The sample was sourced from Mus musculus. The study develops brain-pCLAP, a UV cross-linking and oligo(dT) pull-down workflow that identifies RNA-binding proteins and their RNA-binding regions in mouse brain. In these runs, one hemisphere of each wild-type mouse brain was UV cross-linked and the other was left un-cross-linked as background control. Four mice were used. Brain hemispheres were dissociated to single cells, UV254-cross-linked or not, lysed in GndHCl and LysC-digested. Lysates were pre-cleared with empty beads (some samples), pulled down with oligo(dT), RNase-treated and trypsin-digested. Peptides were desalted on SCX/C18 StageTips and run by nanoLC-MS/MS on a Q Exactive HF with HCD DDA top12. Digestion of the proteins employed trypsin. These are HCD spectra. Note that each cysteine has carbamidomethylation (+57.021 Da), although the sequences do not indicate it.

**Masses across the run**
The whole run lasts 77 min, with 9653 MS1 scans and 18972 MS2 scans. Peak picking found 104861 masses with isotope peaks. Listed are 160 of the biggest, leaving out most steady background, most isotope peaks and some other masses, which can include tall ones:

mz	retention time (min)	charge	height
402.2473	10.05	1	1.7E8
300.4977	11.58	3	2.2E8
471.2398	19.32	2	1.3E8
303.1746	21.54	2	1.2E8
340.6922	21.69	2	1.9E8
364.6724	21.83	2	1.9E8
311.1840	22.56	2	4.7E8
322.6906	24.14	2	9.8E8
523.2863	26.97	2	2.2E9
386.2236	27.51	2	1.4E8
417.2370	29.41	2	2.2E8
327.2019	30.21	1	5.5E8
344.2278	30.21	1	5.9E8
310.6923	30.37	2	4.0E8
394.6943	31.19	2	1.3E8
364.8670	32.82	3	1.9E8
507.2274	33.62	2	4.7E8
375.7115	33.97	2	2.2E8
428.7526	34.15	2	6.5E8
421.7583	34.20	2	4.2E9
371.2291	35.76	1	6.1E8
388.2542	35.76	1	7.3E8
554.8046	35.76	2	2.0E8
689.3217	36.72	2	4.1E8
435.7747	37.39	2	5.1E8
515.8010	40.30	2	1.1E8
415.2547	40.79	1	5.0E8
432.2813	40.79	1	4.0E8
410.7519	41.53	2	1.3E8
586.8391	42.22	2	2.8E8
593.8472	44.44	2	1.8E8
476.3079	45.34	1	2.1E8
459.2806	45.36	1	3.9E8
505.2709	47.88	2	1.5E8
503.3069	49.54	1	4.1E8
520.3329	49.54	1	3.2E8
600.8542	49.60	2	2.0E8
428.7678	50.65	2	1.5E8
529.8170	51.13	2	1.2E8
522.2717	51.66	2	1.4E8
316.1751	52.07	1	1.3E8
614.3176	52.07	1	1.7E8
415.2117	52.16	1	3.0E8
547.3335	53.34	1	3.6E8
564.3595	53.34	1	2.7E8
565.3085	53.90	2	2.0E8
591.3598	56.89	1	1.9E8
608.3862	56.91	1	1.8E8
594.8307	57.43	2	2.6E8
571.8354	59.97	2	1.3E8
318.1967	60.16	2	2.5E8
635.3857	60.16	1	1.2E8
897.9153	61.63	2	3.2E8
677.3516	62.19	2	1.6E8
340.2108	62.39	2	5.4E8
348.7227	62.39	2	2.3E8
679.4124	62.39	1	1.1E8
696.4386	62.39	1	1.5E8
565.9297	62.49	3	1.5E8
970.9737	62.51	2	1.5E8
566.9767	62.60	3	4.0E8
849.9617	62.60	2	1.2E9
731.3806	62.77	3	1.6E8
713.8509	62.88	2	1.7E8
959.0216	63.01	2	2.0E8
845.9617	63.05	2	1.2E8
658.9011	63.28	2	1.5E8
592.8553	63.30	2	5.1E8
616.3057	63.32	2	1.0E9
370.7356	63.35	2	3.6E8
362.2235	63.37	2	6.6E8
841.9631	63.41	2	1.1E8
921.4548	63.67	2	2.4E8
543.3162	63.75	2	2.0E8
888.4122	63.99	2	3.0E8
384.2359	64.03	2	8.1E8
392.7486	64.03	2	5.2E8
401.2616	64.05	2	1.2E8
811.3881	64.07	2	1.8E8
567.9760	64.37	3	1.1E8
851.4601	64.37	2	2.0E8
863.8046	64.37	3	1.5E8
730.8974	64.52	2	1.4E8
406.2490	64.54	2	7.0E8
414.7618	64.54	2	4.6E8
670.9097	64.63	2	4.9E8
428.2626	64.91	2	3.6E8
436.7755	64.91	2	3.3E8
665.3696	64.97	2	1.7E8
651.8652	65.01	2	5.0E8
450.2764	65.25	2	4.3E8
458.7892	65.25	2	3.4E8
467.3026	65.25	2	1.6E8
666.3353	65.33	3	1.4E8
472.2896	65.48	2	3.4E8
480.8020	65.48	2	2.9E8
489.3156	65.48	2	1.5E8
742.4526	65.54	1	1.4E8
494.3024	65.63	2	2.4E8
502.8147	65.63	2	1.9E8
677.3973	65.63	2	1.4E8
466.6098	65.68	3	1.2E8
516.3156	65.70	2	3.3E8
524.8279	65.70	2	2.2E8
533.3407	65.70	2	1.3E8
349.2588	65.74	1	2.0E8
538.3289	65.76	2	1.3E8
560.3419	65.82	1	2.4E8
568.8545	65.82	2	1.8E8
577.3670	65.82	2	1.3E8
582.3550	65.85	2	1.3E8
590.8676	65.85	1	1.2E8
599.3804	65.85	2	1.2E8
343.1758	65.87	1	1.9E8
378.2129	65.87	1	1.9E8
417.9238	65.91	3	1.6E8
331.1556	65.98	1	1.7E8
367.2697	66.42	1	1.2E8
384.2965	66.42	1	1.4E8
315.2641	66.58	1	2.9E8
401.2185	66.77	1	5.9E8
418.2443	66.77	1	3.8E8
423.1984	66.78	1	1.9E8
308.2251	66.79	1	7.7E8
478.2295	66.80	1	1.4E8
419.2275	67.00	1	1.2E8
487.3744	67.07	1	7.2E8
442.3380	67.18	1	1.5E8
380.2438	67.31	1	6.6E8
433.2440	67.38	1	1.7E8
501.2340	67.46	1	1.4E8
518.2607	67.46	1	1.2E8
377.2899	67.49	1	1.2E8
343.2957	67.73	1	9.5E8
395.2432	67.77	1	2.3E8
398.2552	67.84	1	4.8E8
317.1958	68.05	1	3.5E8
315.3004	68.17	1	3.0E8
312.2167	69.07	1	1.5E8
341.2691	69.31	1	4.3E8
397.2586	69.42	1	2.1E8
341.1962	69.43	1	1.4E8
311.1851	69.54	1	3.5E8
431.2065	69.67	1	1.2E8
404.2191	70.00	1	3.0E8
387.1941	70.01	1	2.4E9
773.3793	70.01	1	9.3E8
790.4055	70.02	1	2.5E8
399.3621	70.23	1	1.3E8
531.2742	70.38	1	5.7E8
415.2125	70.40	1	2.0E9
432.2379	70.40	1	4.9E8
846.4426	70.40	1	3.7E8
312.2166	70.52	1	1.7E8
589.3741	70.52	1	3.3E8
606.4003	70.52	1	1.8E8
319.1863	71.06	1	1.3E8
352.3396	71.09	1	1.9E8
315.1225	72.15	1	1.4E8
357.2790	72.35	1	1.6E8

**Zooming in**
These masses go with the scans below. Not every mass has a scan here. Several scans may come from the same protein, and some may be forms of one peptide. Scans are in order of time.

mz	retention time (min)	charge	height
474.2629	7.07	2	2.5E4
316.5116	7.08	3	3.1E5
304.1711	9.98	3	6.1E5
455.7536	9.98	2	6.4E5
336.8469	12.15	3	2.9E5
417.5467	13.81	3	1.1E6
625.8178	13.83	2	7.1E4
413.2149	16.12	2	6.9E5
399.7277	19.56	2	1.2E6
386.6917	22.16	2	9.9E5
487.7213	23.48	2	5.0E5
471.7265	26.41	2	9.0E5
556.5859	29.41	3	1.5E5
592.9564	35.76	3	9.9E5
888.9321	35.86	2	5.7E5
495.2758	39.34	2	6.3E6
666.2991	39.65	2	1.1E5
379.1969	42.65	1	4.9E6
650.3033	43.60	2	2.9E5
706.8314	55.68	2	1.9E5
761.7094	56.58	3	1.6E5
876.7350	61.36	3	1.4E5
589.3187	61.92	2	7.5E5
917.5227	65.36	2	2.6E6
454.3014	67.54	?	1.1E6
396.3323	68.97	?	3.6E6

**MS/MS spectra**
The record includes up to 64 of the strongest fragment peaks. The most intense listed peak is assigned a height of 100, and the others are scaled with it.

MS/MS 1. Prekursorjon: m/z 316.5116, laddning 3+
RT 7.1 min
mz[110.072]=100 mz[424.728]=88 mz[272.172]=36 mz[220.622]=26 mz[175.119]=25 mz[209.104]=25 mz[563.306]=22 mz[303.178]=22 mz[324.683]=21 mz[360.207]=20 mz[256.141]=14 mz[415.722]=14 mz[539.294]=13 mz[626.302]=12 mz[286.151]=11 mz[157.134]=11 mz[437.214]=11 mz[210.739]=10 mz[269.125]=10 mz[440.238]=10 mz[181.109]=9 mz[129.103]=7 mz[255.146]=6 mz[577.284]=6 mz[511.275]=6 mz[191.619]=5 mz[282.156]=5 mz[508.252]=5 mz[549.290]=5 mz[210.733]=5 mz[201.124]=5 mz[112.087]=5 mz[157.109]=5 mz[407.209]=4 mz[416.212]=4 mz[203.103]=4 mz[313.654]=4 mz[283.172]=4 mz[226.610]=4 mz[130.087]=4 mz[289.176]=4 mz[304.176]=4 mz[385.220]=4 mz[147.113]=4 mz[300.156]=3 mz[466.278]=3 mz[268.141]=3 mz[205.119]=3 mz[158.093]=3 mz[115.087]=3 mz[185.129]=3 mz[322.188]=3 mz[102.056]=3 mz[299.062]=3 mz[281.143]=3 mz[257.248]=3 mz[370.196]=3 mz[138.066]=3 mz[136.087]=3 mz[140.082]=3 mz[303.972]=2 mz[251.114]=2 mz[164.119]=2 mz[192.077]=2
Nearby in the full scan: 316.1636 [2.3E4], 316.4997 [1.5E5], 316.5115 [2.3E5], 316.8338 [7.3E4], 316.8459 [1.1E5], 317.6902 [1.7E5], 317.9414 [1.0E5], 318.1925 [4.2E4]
Putative peptide: VERPGHPR
Match confidence: 99%
Protein: non-specific serine/threonine protein kinase (Lmtk3, A0A3B2WCD2)
Ions assigned: [(175.119, "y1"), (272.172, "y2"), (205.119, "y3^2+"), (563.306, "y5"), (282.156, "y5^2+"), (360.207, "y6^2+"), (424.728, "y7^2+"), (385.220, "b3"), (539.294, "b5"), (157.109, "y1-18"), (158.093, "y1-17"), (255.146, "y2-17"), (415.722, "y7-18^2+"), (416.212, "y7-17^2+"), (201.124, "a2"), (268.141, "internal ER-18"), (286.151, "internal ER"), (102.056, "E immonium"), (110.072, "H immonium"), (112.087, "R-17 immonium")]
Further peaks fit a co-eluting peptide: HALDAHQR (3+), giving b2 209.104, y2 303.178, b3 322.188, b4 437.214, y3 440.238, b5 508.252, y4 511.275, y5 626.302

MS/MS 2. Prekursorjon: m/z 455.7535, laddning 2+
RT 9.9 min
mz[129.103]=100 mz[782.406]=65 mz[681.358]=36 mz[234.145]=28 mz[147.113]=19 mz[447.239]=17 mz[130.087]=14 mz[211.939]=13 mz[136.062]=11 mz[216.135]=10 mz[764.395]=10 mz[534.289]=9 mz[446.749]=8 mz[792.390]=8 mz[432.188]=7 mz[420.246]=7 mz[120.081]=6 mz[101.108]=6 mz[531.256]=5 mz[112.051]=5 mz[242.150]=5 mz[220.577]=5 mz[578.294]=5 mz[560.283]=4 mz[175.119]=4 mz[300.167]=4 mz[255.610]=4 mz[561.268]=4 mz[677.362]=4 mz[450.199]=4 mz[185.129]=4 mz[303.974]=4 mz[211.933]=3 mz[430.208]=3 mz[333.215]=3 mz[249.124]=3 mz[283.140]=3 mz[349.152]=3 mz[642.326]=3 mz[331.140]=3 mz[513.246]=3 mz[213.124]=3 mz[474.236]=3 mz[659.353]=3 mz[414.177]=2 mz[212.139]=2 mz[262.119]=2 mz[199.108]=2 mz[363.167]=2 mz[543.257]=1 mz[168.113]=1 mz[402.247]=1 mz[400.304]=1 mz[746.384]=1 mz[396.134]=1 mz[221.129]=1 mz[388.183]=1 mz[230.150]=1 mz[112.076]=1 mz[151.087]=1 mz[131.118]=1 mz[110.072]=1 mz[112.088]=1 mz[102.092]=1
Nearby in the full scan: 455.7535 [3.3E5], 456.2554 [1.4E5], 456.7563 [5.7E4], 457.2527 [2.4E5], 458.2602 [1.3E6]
Putative peptide: KTFNSVSK
Match confidence: 99%
Protein: Gamma-aminobutyric acid receptor subunit alpha-1 (Gabra1, P62812) (or a close relative)
Ions assigned: [(147.113, "y1"), (234.145, "y2"), (333.215, "y3"), (420.246, "y4"), (534.289, "y5"), (681.358, "y6"), (782.406, "y7"), (230.150, "b2"), (578.294, "b5"), (677.362, "b6"), (764.395, "b7"), (129.103, "y1-18"), (130.087, "y1-17"), (216.135, "y2-18"), (212.139, "b2-18"), (213.124, "b2-17"), (474.236, "b4-17"), (560.283, "b5-18"), (561.268, "b5-17"), (659.353, "b6-18"), (746.384, "b7-18"), (101.108, "a1"), (446.749, "p-18^2+"), (447.239, "p-17^2+"), (221.129, "internal TF-28"), (249.124, "internal TF"), (262.119, "internal FN"), (331.140, "internal FNS-18"), (349.152, "internal FNS"), (363.167, "internal TFN"), (388.183, "internal NSVS"), (450.199, "internal TFNS"), (120.081, "F immonium")]

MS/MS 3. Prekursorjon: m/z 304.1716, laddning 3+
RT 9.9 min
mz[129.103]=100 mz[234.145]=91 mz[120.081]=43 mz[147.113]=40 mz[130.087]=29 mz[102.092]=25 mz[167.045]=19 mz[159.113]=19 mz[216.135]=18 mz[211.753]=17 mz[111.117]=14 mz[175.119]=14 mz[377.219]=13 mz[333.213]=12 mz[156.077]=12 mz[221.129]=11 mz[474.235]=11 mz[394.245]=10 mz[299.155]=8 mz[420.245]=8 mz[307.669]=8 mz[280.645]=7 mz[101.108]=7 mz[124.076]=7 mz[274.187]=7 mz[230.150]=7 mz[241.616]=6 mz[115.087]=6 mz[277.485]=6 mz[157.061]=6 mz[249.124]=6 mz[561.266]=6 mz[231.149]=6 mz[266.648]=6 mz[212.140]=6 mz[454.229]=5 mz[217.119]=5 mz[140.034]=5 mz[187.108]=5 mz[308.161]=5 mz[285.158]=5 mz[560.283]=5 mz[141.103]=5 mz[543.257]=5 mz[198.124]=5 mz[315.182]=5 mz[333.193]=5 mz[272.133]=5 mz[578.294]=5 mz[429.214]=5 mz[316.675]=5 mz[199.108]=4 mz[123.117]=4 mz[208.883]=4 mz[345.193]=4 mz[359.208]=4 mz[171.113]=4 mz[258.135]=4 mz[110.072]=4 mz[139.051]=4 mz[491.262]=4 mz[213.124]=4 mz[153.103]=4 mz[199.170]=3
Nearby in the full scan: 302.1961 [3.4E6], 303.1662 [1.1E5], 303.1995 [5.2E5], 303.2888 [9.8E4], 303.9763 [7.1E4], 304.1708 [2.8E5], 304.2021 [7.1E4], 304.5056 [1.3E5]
The same neutral mass as scan 2, at another charge and at about the same time. Shared peaks include that scan's b2, b5, y1, y2, y3 and y4.
Putative peptide: KTFNSVSK
Match confidence: 99%
Protein: Gamma-aminobutyric acid receptor subunit alpha-1 (Gabra1, P62812) (or a close relative)
Ions assigned: [(147.113, "y1"), (234.145, "y2"), (333.213, "y3"), (420.245, "y4"), (230.150, "b2"), (377.219, "b3"), (491.262, "b4"), (578.294, "b5"), (129.103, "y1-18"), (130.087, "y1-17"), (216.135, "y2-18"), (217.119, "y2-17"), (212.140, "b2-18"), (213.124, "b2-17"), (359.208, "b3-18"), (474.235, "b4-17"), (560.283, "b5-18"), (561.266, "b5-17"), (280.645, "b5-18^2+"), (101.108, "a1"), (159.113, "internal SV-28"), (187.108, "internal SV"), (221.129, "internal TF-28"), (249.124, "internal TF"), (120.081, "F immonium")]

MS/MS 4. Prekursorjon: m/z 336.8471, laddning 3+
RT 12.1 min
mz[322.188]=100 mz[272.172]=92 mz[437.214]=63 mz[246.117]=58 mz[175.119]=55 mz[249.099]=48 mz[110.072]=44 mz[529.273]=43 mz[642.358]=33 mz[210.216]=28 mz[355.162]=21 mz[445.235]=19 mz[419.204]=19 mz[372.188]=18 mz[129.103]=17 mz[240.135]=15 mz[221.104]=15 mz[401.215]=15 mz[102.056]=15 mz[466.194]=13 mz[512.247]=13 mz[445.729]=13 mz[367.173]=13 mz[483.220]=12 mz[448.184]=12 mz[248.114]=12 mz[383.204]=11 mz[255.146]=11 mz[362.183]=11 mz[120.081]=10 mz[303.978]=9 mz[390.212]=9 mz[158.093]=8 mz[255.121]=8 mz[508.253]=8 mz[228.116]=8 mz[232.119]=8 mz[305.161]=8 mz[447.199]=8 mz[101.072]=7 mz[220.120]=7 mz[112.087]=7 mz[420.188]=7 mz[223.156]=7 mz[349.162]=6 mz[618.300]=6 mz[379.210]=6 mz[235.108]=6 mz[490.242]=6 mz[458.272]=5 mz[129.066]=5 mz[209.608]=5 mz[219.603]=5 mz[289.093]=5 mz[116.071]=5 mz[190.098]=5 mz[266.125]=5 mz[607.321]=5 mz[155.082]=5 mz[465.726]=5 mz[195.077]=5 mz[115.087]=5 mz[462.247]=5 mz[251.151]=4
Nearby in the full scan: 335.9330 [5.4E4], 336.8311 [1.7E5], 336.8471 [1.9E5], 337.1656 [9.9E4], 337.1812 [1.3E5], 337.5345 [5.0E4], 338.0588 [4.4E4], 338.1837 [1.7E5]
Putative peptide: TQHIQQ(+0.98)PR
Match confidence: 98%
Protein: Death-associated protein 1 (Dap, Q91XC8)
Ions assigned: [(175.119, "y1"), (272.172, "y2"), (401.215, "y3"), (529.273, "y4"), (642.358, "y5"), (390.212, "y6^2+"), (367.173, "b3"), (158.093, "y1-17"), (255.146, "y2-17"), (383.204, "y3-18"), (512.247, "y4-17"), (445.729, "y7-17^2+"), (349.162, "b3-18"), (462.247, "b4-18"), (232.119, "b4-17^2+"), (355.162, "internal QQ(+0.98)P"), (379.210, "internal QHI"), (508.253, "internal HIQQ(+0.98)"), (101.072, "Q immonium"), (110.072, "H immonium"), (112.087, "R-17 immonium")]

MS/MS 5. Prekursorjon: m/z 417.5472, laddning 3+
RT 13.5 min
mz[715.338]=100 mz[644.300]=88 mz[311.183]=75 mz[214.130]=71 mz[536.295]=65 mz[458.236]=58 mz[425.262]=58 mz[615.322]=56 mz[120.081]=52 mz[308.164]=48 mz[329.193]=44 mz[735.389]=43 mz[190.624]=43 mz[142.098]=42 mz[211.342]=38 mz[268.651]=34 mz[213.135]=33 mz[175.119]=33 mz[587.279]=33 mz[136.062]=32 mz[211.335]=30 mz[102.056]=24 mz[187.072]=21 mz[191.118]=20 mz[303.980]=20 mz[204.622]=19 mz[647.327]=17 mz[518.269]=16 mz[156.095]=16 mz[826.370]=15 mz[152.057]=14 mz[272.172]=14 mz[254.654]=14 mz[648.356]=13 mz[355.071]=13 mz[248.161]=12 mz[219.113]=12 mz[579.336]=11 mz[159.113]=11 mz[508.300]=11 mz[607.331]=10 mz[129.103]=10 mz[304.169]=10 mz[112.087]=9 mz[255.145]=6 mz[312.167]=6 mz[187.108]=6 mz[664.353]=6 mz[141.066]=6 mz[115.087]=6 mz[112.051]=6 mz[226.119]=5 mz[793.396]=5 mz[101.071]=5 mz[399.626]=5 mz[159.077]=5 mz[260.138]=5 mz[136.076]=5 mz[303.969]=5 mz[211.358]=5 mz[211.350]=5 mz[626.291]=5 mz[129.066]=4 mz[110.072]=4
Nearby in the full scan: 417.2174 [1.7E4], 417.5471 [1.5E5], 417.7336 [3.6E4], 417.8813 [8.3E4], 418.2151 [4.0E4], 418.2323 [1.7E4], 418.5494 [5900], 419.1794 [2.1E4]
Putative peptide: RGPPQAGEEGPR
Match confidence: 99%
Protein: non-specific serine/threonine protein kinase (Lmtk3, A0A3B2WCD2)
Ions assigned: [(175.119, "y1"), (272.172, "y2"), (329.193, "y3"), (458.236, "y4"), (587.279, "y5"), (644.300, "y6"), (715.338, "y7"), (214.130, "b2"), (311.183, "b3"), (156.095, "b3^2+"), (204.622, "b4^2+"), (536.295, "b5"), (268.651, "b5^2+"), (607.331, "b6"), (304.169, "b6^2+"), (664.353, "b7"), (793.396, "b8"), (255.145, "y2-17"), (312.167, "y3-17"), (626.291, "y6-18"), (826.370, "y8-17"), (260.138, "b5-17^2+"), (647.327, "b7-17"), (508.300, "a5"), (579.336, "a6"), (129.066, "internal AG"), (159.077, "internal GE-28"), (187.072, "internal GE"), (226.119, "internal PQ"), (101.071, "Q immonium"), (102.056, "E immonium"), (112.087, "R-17 immonium")]

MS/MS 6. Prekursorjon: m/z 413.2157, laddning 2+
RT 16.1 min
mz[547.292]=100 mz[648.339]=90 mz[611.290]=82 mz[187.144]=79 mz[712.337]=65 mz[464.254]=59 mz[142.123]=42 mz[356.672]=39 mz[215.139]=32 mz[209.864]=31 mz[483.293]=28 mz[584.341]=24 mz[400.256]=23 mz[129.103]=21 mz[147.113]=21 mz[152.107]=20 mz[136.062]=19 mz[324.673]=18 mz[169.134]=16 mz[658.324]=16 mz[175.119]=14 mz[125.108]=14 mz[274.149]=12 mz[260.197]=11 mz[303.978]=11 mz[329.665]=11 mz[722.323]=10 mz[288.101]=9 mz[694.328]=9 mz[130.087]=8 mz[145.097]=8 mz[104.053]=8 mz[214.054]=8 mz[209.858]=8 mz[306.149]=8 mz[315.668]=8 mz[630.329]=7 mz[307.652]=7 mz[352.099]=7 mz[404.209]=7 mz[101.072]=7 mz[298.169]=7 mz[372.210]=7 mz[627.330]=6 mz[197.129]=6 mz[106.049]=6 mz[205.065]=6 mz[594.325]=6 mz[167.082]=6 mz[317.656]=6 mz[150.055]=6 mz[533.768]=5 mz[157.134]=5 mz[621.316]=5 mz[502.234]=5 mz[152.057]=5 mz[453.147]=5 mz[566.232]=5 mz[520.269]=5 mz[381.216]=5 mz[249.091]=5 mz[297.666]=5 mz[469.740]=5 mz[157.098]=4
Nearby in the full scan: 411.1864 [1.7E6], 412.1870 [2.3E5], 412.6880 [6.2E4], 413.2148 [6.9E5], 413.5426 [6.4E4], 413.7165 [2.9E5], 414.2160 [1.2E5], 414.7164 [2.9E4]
Putative peptide: LTM(+15.99)GM(+15.99)LK
Match confidence: 99%
Protein: SRC kinase signaling inhibitor 1 (Srcin1, Q9QWI6)
Ions assigned: [(147.113, "y1"), (260.197, "y2"), (464.254, "y4"), (611.290, "y5"), (306.149, "y5^2+"), (712.337, "y6"), (356.672, "y6^2+"), (215.139, "b2"), (566.232, "b5"), (129.103, "y1-18"), (130.087, "y1-17"), (400.256, "y4-64"), (547.292, "y5-64"), (274.149, "y5-64^2+"), (648.339, "y6-64"), (694.328, "y6-18"), (324.673, "y6-64^2+"), (197.129, "b2-18"), (502.234, "b5-64"), (187.144, "a2"), (381.216, "p-64^2+"), (404.209, "p-18^2+"), (352.099, "internal M(+15.99)GM(+15.99)"), (453.147, "internal TM(+15.99)GM(+15.99)"), (104.053, "M immonium")]

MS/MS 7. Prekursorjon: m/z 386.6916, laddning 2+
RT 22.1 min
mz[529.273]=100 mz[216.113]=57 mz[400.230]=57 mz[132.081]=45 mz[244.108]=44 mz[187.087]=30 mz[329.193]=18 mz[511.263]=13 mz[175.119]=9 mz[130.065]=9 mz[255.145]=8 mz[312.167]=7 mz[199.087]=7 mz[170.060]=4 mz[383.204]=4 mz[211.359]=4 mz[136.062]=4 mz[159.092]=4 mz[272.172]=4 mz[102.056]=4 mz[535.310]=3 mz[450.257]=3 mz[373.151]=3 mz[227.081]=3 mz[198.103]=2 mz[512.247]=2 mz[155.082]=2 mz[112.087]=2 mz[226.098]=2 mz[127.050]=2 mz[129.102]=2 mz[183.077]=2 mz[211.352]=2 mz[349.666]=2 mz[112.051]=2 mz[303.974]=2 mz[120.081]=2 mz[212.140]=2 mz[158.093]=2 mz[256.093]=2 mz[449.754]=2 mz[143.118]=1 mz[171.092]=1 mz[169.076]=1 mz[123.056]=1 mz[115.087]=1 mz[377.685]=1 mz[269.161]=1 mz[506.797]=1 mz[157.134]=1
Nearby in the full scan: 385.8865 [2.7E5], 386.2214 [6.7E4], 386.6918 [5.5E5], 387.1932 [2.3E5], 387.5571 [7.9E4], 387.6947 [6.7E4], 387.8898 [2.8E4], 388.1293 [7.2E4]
Putative peptide: GWEAGPR
Match confidence: 99%
Protein: non-specific serine/threonine protein kinase (Lmtk3, A0A3B2WCD2)
Ions assigned: [(175.119, "y1"), (272.172, "y2"), (329.193, "y3"), (400.230, "y4"), (529.273, "y5"), (244.108, "b2"), (373.151, "b3"), (158.093, "y1-17"), (255.145, "y2-17"), (312.167, "y3-17"), (383.204, "y4-17"), (511.263, "y5-18"), (512.247, "y5-17"), (349.666, "y6-17^2+"), (226.098, "b2-18"), (216.113, "a2"), (377.685, "p-18^2+"), (155.082, "internal GP"), (102.056, "E immonium"), (112.087, "R-17 immonium"), (159.092, "W immonium")]

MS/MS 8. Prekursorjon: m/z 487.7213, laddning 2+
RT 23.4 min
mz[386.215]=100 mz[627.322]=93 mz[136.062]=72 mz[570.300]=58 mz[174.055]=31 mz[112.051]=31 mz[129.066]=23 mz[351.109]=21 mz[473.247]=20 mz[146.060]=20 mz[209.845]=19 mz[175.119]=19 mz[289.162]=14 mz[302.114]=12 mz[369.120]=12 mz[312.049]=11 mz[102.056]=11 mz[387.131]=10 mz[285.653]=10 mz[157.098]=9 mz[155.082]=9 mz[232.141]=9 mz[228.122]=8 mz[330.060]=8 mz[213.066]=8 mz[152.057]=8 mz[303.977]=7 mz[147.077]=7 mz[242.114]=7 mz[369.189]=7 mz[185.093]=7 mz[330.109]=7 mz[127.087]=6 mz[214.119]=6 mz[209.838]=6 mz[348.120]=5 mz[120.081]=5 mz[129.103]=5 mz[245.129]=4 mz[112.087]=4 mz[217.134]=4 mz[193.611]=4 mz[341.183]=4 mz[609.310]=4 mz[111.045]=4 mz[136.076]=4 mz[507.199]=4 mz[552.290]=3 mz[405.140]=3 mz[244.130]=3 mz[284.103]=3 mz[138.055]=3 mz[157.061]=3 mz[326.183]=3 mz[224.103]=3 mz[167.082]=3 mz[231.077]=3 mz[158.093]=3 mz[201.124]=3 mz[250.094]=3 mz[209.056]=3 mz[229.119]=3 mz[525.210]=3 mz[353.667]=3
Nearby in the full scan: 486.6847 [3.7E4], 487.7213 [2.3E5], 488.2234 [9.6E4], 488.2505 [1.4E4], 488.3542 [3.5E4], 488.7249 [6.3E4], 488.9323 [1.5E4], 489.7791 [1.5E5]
Putative peptide: EW(+31.99)GPSPGGR
Match confidence: 90%
Protein: non-specific serine/threonine protein kinase (Lmtk3, A0A3B2WCD2)
Ions assigned: [(175.119, "y1"), (232.141, "y2"), (289.162, "y3"), (386.215, "y4"), (193.611, "y4^2+"), (473.247, "y5"), (570.300, "y6"), (285.653, "y6^2+"), (627.322, "y7"), (348.120, "b2"), (405.140, "b3"), (158.093, "y1-17"), (369.189, "y4-17"), (228.122, "y5-18^2+"), (552.290, "y6-18"), (609.310, "y7-18"), (330.109, "b2-18"), (387.131, "b3-18"), (102.056, "a1"), (127.087, "internal GP-28"), (155.082, "internal GP"), (157.098, "internal PS-28"), (167.082, "internal PS-18"), (185.093, "internal PS"), (224.103, "internal GPS-18"), (242.114, "internal GPS"), (112.087, "R-17 immonium")]

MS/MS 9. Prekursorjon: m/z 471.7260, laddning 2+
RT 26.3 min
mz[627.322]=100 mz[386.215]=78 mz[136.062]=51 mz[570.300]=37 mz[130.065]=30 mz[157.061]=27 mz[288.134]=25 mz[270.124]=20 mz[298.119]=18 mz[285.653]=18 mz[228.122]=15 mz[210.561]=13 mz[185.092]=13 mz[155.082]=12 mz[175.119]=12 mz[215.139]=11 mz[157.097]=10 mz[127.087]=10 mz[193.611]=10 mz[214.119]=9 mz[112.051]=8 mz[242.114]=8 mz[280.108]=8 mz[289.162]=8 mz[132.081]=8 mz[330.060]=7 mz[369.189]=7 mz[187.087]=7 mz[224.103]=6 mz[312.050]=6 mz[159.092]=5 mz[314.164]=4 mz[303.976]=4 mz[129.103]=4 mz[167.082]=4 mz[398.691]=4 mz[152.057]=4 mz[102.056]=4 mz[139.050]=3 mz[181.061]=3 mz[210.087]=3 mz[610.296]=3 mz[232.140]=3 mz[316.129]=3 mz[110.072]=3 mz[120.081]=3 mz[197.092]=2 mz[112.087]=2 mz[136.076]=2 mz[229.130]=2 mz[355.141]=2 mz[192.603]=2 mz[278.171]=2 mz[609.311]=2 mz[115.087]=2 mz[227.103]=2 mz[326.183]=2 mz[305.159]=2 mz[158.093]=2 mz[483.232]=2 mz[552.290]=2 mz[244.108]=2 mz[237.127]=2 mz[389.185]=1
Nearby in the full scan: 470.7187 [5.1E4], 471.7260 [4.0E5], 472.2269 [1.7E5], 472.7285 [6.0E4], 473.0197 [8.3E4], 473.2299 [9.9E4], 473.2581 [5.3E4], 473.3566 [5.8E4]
Compared with scan 8, this peptide measures about 31.99 Da lighter. Recurring here: that scan's y1, y2, y3, y4, y4^2+, y6, y6^2+ and y7. Moved by the same mass: that scan's b2 to 316.129.
Putative peptide: EWGPSPGGR
Match confidence: 99%
Protein: non-specific serine/threonine protein kinase (Lmtk3, A0A3B2WCD2)
Ions assigned: [(175.119, "y1"), (232.140, "y2"), (289.162, "y3"), (386.215, "y4"), (193.611, "y4^2+"), (237.127, "y5^2+"), (570.300, "y6"), (285.653, "y6^2+"), (627.322, "y7"), (314.164, "y7^2+"), (316.129, "b2"), (158.093, "y1-17"), (369.189, "y4-17"), (228.122, "y5-18^2+"), (552.290, "y6-18"), (609.311, "y7-18"), (610.296, "y7-17"), (305.159, "y7-18^2+"), (398.691, "y8-17^2+"), (298.119, "b2-18"), (355.141, "b3-18"), (102.056, "a1"), (288.134, "a2"), (127.087, "internal GP-28"), (155.082, "internal GP"), (157.097, "internal PS-28"), (167.082, "internal PS-18"), (185.092, "internal PS"), (224.103, "internal GPS-18"), (242.114, "internal GPS"), (244.108, "internal WG"), (112.087, "R-17 immonium"), (159.092, "W immonium")]

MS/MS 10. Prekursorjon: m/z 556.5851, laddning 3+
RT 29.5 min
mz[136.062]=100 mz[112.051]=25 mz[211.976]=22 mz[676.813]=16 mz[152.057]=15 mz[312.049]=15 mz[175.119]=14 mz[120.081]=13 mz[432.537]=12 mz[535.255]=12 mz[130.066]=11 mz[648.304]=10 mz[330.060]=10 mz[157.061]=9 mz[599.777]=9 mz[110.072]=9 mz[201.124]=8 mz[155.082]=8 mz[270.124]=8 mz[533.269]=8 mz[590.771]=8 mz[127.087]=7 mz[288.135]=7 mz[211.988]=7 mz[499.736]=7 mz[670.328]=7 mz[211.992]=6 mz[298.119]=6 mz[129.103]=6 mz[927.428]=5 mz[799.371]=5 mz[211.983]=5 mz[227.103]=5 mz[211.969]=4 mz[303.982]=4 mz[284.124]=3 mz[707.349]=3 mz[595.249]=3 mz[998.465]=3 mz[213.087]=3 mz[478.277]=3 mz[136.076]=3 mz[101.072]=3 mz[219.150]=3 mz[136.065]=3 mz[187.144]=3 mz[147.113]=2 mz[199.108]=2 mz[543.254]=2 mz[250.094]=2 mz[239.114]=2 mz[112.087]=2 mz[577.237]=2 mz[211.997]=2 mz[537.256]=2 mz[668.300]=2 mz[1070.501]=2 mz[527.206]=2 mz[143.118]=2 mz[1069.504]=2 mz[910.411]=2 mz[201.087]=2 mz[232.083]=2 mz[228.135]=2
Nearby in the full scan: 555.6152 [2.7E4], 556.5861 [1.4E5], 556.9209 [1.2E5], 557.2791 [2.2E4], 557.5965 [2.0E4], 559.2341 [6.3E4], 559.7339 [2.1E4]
Putative peptide: EWGPEAAQEHGEATR
Match confidence: 99%
Protein: non-specific serine/threonine protein kinase (Lmtk3, A0A3B2WCD2)
Ions assigned: [(175.119, "y1"), (533.269, "y5"), (670.328, "y6"), (799.371, "y7"), (927.428, "y8"), (998.465, "y9"), (499.736, "y9^2+"), (1069.504, "y10"), (535.255, "y10^2+"), (599.777, "y11^2+"), (648.304, "y12^2+"), (432.537, "y12^3+"), (676.813, "y13^2+"), (910.411, "y8-17"), (590.771, "y11-18^2+"), (668.300, "y13-17^2+"), (298.119, "b2-18"), (288.135, "a2"), (284.124, "internal GPE"), (101.072, "Q immonium"), (110.072, "H immonium"), (112.087, "R-17 immonium"), (1070.501, "y10 M+1")]

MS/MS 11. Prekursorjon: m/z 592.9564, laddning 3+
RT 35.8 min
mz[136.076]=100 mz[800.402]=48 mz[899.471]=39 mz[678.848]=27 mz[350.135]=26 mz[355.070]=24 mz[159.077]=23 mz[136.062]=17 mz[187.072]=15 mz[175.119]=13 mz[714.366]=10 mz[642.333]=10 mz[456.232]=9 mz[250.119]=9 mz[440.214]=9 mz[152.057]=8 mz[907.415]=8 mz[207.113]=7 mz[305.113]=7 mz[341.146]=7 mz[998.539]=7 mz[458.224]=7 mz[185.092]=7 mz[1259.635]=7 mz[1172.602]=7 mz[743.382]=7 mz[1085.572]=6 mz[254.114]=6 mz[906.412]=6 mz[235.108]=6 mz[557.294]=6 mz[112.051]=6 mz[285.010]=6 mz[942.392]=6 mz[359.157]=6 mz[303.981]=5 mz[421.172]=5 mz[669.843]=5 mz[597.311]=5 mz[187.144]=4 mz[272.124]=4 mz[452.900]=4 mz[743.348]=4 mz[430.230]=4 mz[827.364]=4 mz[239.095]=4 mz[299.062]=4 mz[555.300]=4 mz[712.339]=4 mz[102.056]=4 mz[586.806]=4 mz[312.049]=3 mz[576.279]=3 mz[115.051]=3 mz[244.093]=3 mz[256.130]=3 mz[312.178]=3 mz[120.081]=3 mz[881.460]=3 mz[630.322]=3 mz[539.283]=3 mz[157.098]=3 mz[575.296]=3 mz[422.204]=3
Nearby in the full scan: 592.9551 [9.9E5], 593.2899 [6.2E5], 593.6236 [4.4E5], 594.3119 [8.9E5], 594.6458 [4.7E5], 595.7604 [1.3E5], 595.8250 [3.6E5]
Putative peptide: DAYAPSSSVVGTSVGSHR
Match confidence: 99%
Protein: RNA-binding protein 15 (Rbm15, Q0VBL3)
Ions assigned: [(175.119, "y1"), (312.178, "y2"), (456.232, "y4"), (555.300, "y5"), (642.333, "y6"), (743.382, "y7"), (800.402, "y8"), (899.471, "y9"), (998.539, "y10"), (1085.572, "y11"), (1172.602, "y12"), (586.806, "y12^2+"), (1259.635, "y13"), (630.322, "y13^2+"), (678.848, "y14^2+"), (714.366, "y15^2+"), (187.072, "b2"), (350.135, "b3"), (421.172, "b4"), (881.460, "y9-18"), (669.843, "y14-18^2+"), (159.077, "a2"), (157.098, "internal VG"), (185.092, "internal PS"), (207.113, "internal AY-28"), (235.108, "internal AY"), (254.114, "internal PSS-18"), (256.130, "internal APS"), (272.124, "internal PSS"), (359.157, "internal PSSS"), (458.224, "internal PSSSV"), (557.294, "internal PSSSVV"), (136.076, "Y immonium")]

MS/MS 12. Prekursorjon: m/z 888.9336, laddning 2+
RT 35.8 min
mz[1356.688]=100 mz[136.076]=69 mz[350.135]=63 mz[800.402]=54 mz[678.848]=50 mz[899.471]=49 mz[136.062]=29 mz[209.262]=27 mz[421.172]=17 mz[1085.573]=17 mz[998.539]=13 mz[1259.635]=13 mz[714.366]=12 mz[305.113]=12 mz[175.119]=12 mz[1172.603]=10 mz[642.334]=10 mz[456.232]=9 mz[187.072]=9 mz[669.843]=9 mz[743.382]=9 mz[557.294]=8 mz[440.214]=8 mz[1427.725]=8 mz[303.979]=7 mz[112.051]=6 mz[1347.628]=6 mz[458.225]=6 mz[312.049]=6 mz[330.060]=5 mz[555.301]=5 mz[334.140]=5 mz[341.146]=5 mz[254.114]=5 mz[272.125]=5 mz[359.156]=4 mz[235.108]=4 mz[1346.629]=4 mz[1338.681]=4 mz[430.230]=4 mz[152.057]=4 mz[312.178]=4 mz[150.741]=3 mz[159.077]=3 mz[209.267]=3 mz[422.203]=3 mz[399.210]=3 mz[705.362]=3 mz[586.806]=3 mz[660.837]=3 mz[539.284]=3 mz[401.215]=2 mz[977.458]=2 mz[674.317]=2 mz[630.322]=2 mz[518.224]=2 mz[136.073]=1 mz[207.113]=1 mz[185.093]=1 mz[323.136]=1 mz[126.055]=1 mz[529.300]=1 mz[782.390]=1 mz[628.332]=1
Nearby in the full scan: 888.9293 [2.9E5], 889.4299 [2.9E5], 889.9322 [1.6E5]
The same neutral mass as scan 11, in a different charge state and at about the same time. Shared peaks include scan 11's y10, y11, y12, y12^2+, y13, y13^2+, y14^2+ and y15^2+.
Putative peptide: DAYAPSSSVVGTSVGSHR
Match confidence: 99%
Protein: RNA-binding protein 15 (Rbm15, Q0VBL3)
Ions assigned: [(175.119, "y1"), (312.178, "y2"), (399.210, "y3"), (456.232, "y4"), (555.301, "y5"), (642.334, "y6"), (743.382, "y7"), (800.402, "y8"), (899.471, "y9"), (998.539, "y10"), (1085.573, "y11"), (1172.603, "y12"), (586.806, "y12^2+"), (1259.635, "y13"), (630.322, "y13^2+"), (1356.688, "y14"), (678.848, "y14^2+"), (1427.725, "y15"), (714.366, "y15^2+"), (187.072, "b2"), (350.135, "b3"), (421.172, "b4"), (518.224, "b5"), (977.458, "b10"), (782.390, "y8-18"), (1338.681, "y14-18"), (669.843, "y14-18^2+"), (705.362, "y15-18^2+"), (159.077, "a2"), (185.093, "internal PS"), (207.113, "internal AY-28"), (235.108, "internal AY"), (254.114, "internal PSS-18"), (272.125, "internal PSS"), (359.156, "internal PSSS"), (458.225, "internal PSSSV"), (557.294, "internal PSSSVV"), (136.076, "Y immonium")]

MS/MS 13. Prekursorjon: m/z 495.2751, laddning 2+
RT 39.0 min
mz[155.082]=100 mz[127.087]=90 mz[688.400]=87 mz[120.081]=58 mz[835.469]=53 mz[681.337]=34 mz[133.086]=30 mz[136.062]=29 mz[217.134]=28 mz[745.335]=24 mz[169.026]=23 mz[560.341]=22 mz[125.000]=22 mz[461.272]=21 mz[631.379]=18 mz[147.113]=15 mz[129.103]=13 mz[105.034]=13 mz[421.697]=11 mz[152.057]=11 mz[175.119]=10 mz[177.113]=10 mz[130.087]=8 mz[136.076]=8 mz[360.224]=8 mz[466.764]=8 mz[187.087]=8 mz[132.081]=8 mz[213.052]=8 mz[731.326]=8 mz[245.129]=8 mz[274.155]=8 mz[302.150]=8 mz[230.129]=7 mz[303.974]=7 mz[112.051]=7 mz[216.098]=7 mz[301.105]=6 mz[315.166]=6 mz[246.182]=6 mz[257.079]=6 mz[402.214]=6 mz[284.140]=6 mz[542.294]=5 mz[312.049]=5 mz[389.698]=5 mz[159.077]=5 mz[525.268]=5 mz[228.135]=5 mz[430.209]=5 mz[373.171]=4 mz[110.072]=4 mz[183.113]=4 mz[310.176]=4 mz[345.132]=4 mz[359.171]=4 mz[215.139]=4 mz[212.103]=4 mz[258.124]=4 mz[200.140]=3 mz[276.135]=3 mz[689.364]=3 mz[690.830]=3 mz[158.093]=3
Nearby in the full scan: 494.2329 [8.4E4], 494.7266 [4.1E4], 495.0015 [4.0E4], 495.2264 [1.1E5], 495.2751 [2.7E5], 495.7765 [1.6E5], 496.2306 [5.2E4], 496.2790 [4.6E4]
Putative peptide: no reliable match

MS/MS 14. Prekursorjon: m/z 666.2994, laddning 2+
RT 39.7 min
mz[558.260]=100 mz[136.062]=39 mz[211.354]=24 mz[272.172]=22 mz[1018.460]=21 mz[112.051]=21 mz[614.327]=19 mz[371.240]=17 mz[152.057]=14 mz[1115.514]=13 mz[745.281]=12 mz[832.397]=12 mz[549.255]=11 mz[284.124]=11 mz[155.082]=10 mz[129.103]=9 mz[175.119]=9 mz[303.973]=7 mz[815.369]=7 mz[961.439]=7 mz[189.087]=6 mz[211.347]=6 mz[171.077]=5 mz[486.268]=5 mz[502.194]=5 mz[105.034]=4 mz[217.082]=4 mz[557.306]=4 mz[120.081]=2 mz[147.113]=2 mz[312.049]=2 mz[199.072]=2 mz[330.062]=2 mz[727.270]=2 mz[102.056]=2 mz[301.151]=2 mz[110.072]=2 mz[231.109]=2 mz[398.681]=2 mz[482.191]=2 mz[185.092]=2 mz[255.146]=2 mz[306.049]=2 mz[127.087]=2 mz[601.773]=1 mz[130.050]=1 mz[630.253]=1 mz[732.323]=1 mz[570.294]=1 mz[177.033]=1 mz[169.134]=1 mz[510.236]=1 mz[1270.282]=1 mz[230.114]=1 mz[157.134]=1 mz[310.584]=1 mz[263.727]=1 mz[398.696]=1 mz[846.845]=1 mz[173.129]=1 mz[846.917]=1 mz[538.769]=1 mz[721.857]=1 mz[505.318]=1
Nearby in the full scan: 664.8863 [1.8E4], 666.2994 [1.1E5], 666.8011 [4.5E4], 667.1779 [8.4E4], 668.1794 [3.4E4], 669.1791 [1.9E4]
Putative peptide: ESPGEW(+31.99)GADVPR
Match confidence: 90%
Protein: non-specific serine/threonine protein kinase (Lmtk3, A0A3B2WCD2)
Ions assigned: [(175.119, "y1"), (272.172, "y2"), (371.240, "y3"), (486.268, "y4"), (557.306, "y5"), (614.327, "y6"), (832.397, "y7"), (961.439, "y8"), (1018.460, "y9"), (1115.514, "y10"), (558.260, "y10^2+"), (601.773, "y11^2+"), (217.082, "b2"), (255.146, "y2-17"), (815.369, "y7-17"), (549.255, "y10-18^2+"), (199.072, "b2-18"), (482.191, "b5-18"), (102.056, "a1"), (189.087, "a2"), (127.087, "internal PG-28"), (155.082, "internal PG"), (185.092, "internal SP"), (284.124, "internal PGE"), (502.194, "internal PGEW(+31.99)"), (630.253, "internal PGEW(+31.99)GA")]

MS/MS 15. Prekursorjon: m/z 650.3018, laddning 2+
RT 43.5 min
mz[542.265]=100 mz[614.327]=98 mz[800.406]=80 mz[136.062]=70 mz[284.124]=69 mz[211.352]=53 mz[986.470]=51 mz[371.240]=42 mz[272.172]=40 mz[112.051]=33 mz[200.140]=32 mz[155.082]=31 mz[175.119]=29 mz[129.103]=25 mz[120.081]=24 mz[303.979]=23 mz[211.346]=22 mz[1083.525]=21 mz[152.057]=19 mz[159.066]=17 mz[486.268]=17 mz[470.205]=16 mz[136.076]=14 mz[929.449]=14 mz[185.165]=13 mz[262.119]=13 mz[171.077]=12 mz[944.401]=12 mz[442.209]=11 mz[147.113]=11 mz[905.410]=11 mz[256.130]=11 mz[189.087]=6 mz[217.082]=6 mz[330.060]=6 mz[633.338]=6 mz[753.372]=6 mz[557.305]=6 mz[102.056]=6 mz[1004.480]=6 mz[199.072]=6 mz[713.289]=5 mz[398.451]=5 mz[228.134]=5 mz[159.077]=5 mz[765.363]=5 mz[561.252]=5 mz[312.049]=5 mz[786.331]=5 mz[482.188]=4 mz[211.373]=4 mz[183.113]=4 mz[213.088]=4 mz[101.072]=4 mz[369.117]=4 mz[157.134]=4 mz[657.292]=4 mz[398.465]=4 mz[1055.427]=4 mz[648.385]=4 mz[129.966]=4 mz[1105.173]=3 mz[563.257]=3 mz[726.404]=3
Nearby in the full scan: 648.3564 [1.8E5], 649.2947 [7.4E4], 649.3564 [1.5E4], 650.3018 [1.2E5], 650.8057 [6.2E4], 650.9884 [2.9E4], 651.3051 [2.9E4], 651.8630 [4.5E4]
Against scan 14, this peptide measures about 32.00 Da lighter. Shared peaks include scan 14's b2, y1, y2, y3, y4, y5 and y6. Shifted by that mass, divided by the ion's charge: scan 14's y7 to 800.406, y8 to 929.449, y9 to 986.470, y10 to 1083.525, y10^2+ to 542.265.
Putative peptide: ESPGEWGADVPR
Match confidence: 99%
Protein: non-specific serine/threonine protein kinase (Lmtk3, A0A3B2WCD2)
Ions assigned: [(175.119, "y1"), (272.172, "y2"), (371.240, "y3"), (486.268, "y4"), (557.305, "y5"), (614.327, "y6"), (800.406, "y7"), (929.449, "y8"), (986.470, "y9"), (1083.525, "y10"), (542.265, "y10^2+"), (217.082, "b2"), (199.072, "b2-18"), (482.188, "b5-18"), (102.056, "a1"), (189.087, "a2"), (155.082, "internal PG"), (284.124, "internal PGE"), (470.205, "internal PGEW")]

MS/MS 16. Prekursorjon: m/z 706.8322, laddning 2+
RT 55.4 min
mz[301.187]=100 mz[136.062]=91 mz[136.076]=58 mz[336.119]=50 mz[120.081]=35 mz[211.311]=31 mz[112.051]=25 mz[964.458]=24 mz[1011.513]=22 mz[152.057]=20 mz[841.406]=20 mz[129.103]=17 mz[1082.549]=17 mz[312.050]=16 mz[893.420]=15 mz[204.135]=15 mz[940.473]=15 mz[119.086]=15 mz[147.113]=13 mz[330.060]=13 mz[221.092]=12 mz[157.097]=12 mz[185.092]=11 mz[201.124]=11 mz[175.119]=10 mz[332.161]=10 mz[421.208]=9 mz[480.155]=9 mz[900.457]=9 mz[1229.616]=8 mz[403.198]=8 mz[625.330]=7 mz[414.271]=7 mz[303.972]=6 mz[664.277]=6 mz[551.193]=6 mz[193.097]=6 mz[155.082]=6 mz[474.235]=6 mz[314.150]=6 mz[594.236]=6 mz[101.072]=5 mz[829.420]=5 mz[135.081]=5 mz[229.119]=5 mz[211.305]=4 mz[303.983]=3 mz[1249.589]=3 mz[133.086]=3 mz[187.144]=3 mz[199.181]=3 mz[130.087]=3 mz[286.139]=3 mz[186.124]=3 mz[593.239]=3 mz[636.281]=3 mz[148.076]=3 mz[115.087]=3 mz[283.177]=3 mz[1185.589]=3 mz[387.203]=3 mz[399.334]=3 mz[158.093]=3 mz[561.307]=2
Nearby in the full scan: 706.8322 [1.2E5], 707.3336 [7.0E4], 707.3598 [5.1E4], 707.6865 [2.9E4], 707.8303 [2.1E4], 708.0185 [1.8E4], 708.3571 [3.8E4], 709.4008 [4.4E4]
Putative peptide: YGDLANW(+31.99)M(+15.99)IPGK
Match confidence: 85%
Protein: Succinyl-CoA:3-ketoacid coenzyme A transferase 1, mitochondrial (Oxct1, Q9D0K2)
Ions assigned: [(147.113, "y1"), (204.135, "y2"), (301.187, "y3"), (414.271, "y4"), (561.307, "y5"), (893.420, "y7"), (964.458, "y8"), (1249.589, "y11"), (221.092, "b2"), (336.119, "b3"), (129.103, "y1-18"), (130.087, "y1-17"), (186.124, "y2-18"), (283.177, "y3-18"), (829.420, "y7-64"), (900.457, "y8-64"), (1185.589, "y11-64"), (193.097, "a2"), (286.139, "internal GDL"), (480.155, "internal NW(+31.99)M(+15.99)"), (551.193, "internal ANW(+31.99)M(+15.99)"), (593.239, "internal NW(+31.99)M(+15.99)I"), (136.076, "Y immonium")]

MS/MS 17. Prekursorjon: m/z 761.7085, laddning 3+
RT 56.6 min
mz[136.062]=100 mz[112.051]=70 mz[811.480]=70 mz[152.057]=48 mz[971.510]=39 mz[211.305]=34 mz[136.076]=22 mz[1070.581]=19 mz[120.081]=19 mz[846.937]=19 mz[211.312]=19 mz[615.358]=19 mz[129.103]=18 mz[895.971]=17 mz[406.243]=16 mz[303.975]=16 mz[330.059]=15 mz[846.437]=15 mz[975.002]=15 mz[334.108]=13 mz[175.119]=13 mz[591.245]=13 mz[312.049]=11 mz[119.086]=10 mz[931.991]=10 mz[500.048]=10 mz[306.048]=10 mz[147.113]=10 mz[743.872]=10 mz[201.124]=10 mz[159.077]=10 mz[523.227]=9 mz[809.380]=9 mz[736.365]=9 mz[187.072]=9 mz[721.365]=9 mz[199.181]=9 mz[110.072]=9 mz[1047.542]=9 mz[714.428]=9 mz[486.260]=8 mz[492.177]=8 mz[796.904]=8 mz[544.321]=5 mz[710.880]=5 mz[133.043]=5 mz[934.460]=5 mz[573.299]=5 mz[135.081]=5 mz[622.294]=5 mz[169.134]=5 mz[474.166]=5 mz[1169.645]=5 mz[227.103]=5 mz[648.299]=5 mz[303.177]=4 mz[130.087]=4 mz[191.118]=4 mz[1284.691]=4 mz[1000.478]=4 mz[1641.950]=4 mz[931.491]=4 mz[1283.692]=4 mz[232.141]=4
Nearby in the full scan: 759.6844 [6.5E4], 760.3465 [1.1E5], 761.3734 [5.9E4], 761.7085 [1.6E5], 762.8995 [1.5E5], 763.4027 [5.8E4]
Putative peptide: DAM(+15.99)SAVVGDHNVVCPVAQLAGR isolated at M+1
Match confidence: 99%
Protein: Acetylcholinesterase (Ache, P21836)
Ions assigned: [(175.119, "y1"), (232.141, "y2"), (303.177, "y3"), (544.321, "y5"), (615.358, "y6"), (714.428, "y7"), (811.480, "y8"), (406.243, "y8^2+"), (971.510, "y9"), (486.260, "y9^2+"), (1070.581, "y10"), (1169.645, "y11"), (1283.692, "y12"), (710.880, "y13^2+"), (796.904, "y15^2+"), (846.437, "y16^2+"), (895.971, "y17^2+"), (931.491, "y18^2+"), (975.002, "y19^2+"), (187.072, "b2"), (334.108, "b3"), (492.177, "b5"), (591.245, "b6"), (474.166, "b5-18"), (159.077, "a2"), (110.072, "H immonium"), (133.043, "C(cam) immonium"), (846.937, "y16^2+ M+1"), (931.991, "y18^2+ M+1"), (1284.691, "y12 M+1")]

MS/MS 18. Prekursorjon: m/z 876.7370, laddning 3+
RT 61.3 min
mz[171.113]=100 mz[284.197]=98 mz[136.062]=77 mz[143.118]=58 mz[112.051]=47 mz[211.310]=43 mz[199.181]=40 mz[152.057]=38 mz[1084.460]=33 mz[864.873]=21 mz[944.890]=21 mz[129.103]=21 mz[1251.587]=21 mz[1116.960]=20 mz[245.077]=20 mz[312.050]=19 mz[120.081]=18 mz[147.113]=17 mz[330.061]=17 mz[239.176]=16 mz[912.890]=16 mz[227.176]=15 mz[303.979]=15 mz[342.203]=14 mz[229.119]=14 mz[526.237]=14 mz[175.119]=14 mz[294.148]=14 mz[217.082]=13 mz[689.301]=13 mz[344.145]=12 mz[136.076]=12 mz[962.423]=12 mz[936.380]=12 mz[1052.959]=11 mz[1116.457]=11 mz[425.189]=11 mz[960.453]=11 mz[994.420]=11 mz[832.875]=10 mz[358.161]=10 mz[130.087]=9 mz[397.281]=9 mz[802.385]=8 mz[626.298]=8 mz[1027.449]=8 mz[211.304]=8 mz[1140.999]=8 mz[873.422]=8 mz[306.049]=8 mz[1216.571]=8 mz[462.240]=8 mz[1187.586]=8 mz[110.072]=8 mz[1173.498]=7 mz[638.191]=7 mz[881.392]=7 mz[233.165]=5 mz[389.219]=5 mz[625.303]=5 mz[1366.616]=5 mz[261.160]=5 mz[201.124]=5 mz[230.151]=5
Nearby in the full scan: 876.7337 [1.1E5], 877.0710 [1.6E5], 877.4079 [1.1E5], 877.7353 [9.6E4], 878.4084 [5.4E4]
Putative peptide: AVLIDEVCTM(+15.99)NDGPHSALYTMM(+15.99)K
Match confidence: 95%
Protein: Pumilio homolog 1 (Pum1, Q80U78)
Ions assigned: [(147.113, "y1"), (294.148, "y2"), (425.189, "y3"), (526.237, "y4"), (689.301, "y5"), (802.385, "y6"), (873.422, "y7"), (960.453, "y8"), (1251.587, "y11"), (626.298, "y11^2+"), (1366.616, "y12"), (864.873, "y15^2+"), (944.890, "y16^2+"), (994.420, "y17^2+"), (1116.457, "y19^2+"), (171.113, "b2"), (284.197, "b3"), (397.281, "b4"), (129.103, "y1-18"), (130.087, "y1-17"), (230.151, "y2-64"), (462.240, "y4-64"), (625.303, "y5-64"), (1187.586, "y11-64"), (832.875, "y15-64^2+"), (912.890, "y16-64^2+"), (936.380, "y16-17^2+"), (962.423, "y17-64^2+"), (1084.460, "y19-64^2+"), (143.118, "a2"), (199.181, "internal LI-28"), (201.124, "internal ID-28"), (217.082, "internal DE-28"), (227.176, "internal LI"), (229.119, "internal ID"), (245.077, "internal DE"), (342.203, "internal LID"), (344.145, "internal DEV"), (358.161, "internal IDE"), (110.072, "H immonium"), (136.076, "Y immonium"), (1116.960, "y19^2+ M+1")]

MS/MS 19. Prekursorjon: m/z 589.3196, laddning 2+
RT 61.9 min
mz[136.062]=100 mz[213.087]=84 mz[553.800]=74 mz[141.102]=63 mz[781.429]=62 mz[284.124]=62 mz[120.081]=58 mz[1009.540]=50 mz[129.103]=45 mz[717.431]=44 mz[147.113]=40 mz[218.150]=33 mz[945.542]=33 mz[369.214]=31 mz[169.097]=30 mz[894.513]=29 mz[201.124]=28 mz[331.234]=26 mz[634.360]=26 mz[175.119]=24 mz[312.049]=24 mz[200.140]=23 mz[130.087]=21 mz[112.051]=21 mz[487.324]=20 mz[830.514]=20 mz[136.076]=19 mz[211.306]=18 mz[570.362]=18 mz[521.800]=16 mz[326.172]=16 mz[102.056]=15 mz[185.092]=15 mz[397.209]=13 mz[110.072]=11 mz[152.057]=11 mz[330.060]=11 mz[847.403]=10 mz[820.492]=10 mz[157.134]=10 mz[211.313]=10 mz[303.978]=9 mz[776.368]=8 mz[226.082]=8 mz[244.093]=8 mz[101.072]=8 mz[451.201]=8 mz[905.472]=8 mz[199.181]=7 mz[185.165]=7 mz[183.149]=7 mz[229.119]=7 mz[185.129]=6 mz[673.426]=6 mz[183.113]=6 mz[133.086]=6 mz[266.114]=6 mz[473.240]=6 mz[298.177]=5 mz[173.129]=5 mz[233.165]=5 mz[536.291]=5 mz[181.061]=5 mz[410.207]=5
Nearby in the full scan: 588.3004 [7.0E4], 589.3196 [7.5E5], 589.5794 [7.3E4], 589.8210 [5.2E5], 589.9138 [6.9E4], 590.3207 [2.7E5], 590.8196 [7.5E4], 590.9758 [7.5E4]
Putative peptide: APDIFM(+15.99)GVLAK
Match confidence: 99%
Protein: Protein SAAL1 (Saal1, Q9D2C2)
Ions assigned: [(147.113, "y1"), (218.150, "y2"), (331.234, "y3"), (487.324, "y5"), (634.360, "y6"), (781.429, "y7"), (894.513, "y8"), (1009.540, "y9"), (553.800, "y10^2+"), (169.097, "b2"), (284.124, "b3"), (397.209, "b4"), (847.403, "b8"), (129.103, "y1-18"), (130.087, "y1-17"), (200.140, "y2-18"), (201.124, "y2-17"), (570.362, "y6-64"), (717.431, "y7-64"), (830.514, "y8-64"), (945.542, "y9-64"), (521.800, "y10-64^2+"), (266.114, "b3-18"), (141.102, "a2"), (369.214, "a4"), (157.134, "internal LA-28"), (185.092, "internal PD-28"), (185.129, "internal LA"), (213.087, "internal PD"), (229.119, "internal DI"), (326.172, "internal PDI"), (451.201, "internal FM(+15.99)GV"), (473.240, "internal PDIF"), (120.081, "F immonium")]

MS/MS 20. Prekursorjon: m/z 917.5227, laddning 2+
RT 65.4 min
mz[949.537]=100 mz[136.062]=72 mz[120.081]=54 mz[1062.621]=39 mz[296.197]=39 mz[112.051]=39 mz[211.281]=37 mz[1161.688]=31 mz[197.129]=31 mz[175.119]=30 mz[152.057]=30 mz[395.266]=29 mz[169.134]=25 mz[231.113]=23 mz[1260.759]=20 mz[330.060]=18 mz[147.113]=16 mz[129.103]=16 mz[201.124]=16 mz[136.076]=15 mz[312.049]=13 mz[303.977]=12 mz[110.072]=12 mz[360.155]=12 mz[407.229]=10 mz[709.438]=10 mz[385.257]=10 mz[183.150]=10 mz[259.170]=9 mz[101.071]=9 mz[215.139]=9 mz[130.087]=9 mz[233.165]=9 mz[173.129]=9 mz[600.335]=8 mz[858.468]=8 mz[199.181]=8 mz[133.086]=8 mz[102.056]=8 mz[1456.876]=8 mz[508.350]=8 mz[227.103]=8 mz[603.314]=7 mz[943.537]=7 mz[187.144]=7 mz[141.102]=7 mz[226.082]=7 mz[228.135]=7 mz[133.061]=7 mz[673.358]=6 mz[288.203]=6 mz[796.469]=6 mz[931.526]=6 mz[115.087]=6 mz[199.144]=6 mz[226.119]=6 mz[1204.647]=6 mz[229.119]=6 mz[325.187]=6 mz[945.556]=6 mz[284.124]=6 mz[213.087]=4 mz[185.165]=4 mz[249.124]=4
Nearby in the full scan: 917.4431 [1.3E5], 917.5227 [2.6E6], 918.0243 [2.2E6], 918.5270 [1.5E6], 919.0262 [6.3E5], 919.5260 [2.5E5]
Putative peptide: FTEPVVVLPSGTFLSLK
Match confidence: 90%
Protein: Syntaxin-binding protein 5-like (Stxbp5l, Q5DQR4)
Ions assigned: [(147.113, "y1"), (949.537, "y9"), (1062.621, "y10"), (1161.688, "y11"), (1260.759, "y12"), (1456.876, "y14"), (249.124, "b2"), (673.358, "b6"), (129.103, "y1-18"), (130.087, "y1-17"), (931.526, "y9-18"), (231.113, "b2-18"), (360.155, "b3-18"), (296.197, "internal PVV"), (395.266, "internal PVVV"), (508.350, "internal PVVVL"), (603.314, "internal PSGTFL"), (102.056, "E immonium"), (120.081, "F immonium")]

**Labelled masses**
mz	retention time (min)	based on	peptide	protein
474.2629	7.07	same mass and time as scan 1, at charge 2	VERPGHPR	Lmtk3
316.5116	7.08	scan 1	VERPGHPR	Lmtk3
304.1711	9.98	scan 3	KTFNSVSK	Gabra1 (or a close relative)
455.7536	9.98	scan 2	KTFNSVSK	Gabra1 (or a close relative)
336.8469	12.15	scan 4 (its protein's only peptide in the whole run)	TQHIQQ(+0.98)PR	Dap (rests on one peptide)
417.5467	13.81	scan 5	RGPPQAGEEGPR	Lmtk3
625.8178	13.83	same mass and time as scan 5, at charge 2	RGPPQAGEEGPR	Lmtk3
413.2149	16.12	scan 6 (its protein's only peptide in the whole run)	LTM(+15.99)GM(+15.99)LK	Srcin1 (rests on one peptide)
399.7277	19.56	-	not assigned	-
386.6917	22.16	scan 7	GWEAGPR	Lmtk3
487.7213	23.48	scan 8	EW(+31.99)GPSPGGR	Lmtk3
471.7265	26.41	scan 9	EWGPSPGGR	Lmtk3
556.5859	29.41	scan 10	EWGPEAAQEHGEATR	Lmtk3
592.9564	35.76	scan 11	DAYAPSSSVVGTSVGSHR	Rbm15
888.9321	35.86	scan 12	DAYAPSSSVVGTSVGSHR	Rbm15
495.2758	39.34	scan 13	not assigned	-
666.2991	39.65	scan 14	ESPGEW(+31.99)GADVPR	Lmtk3
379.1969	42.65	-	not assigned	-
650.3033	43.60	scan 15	ESPGEWGADVPR	Lmtk3
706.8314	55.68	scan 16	YGDLANW(+31.99)M(+15.99)IPGK	Oxct1
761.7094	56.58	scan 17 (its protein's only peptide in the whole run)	DAM(+15.99)SAVVGDHNVVCPVAQLAGR isolated at M+1	Ache (rests on one peptide)
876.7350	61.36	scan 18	AVLIDEVCTM(+15.99)NDGPHSALYTMM(+15.99)K	Pum1
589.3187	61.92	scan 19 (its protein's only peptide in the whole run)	APDIFM(+15.99)GVLAK	Saal1 (rests on one peptide)
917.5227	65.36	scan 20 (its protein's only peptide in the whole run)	FTEPVVVLPSGTFLSLK	Stxbp5l (rests on one peptide)
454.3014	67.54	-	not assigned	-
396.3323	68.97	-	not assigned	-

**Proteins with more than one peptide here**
- Scans 1, 5, 7, 8, 9, 10, 14 and 15: 6 peptides of non-specific serine/threonine protein kinase (Lmtk3, A0A3B2WCD2). These scans cover residues 897-908, 931-945, 1022-1037, 1110-1121 and 1279-1286 of its 1446 residues.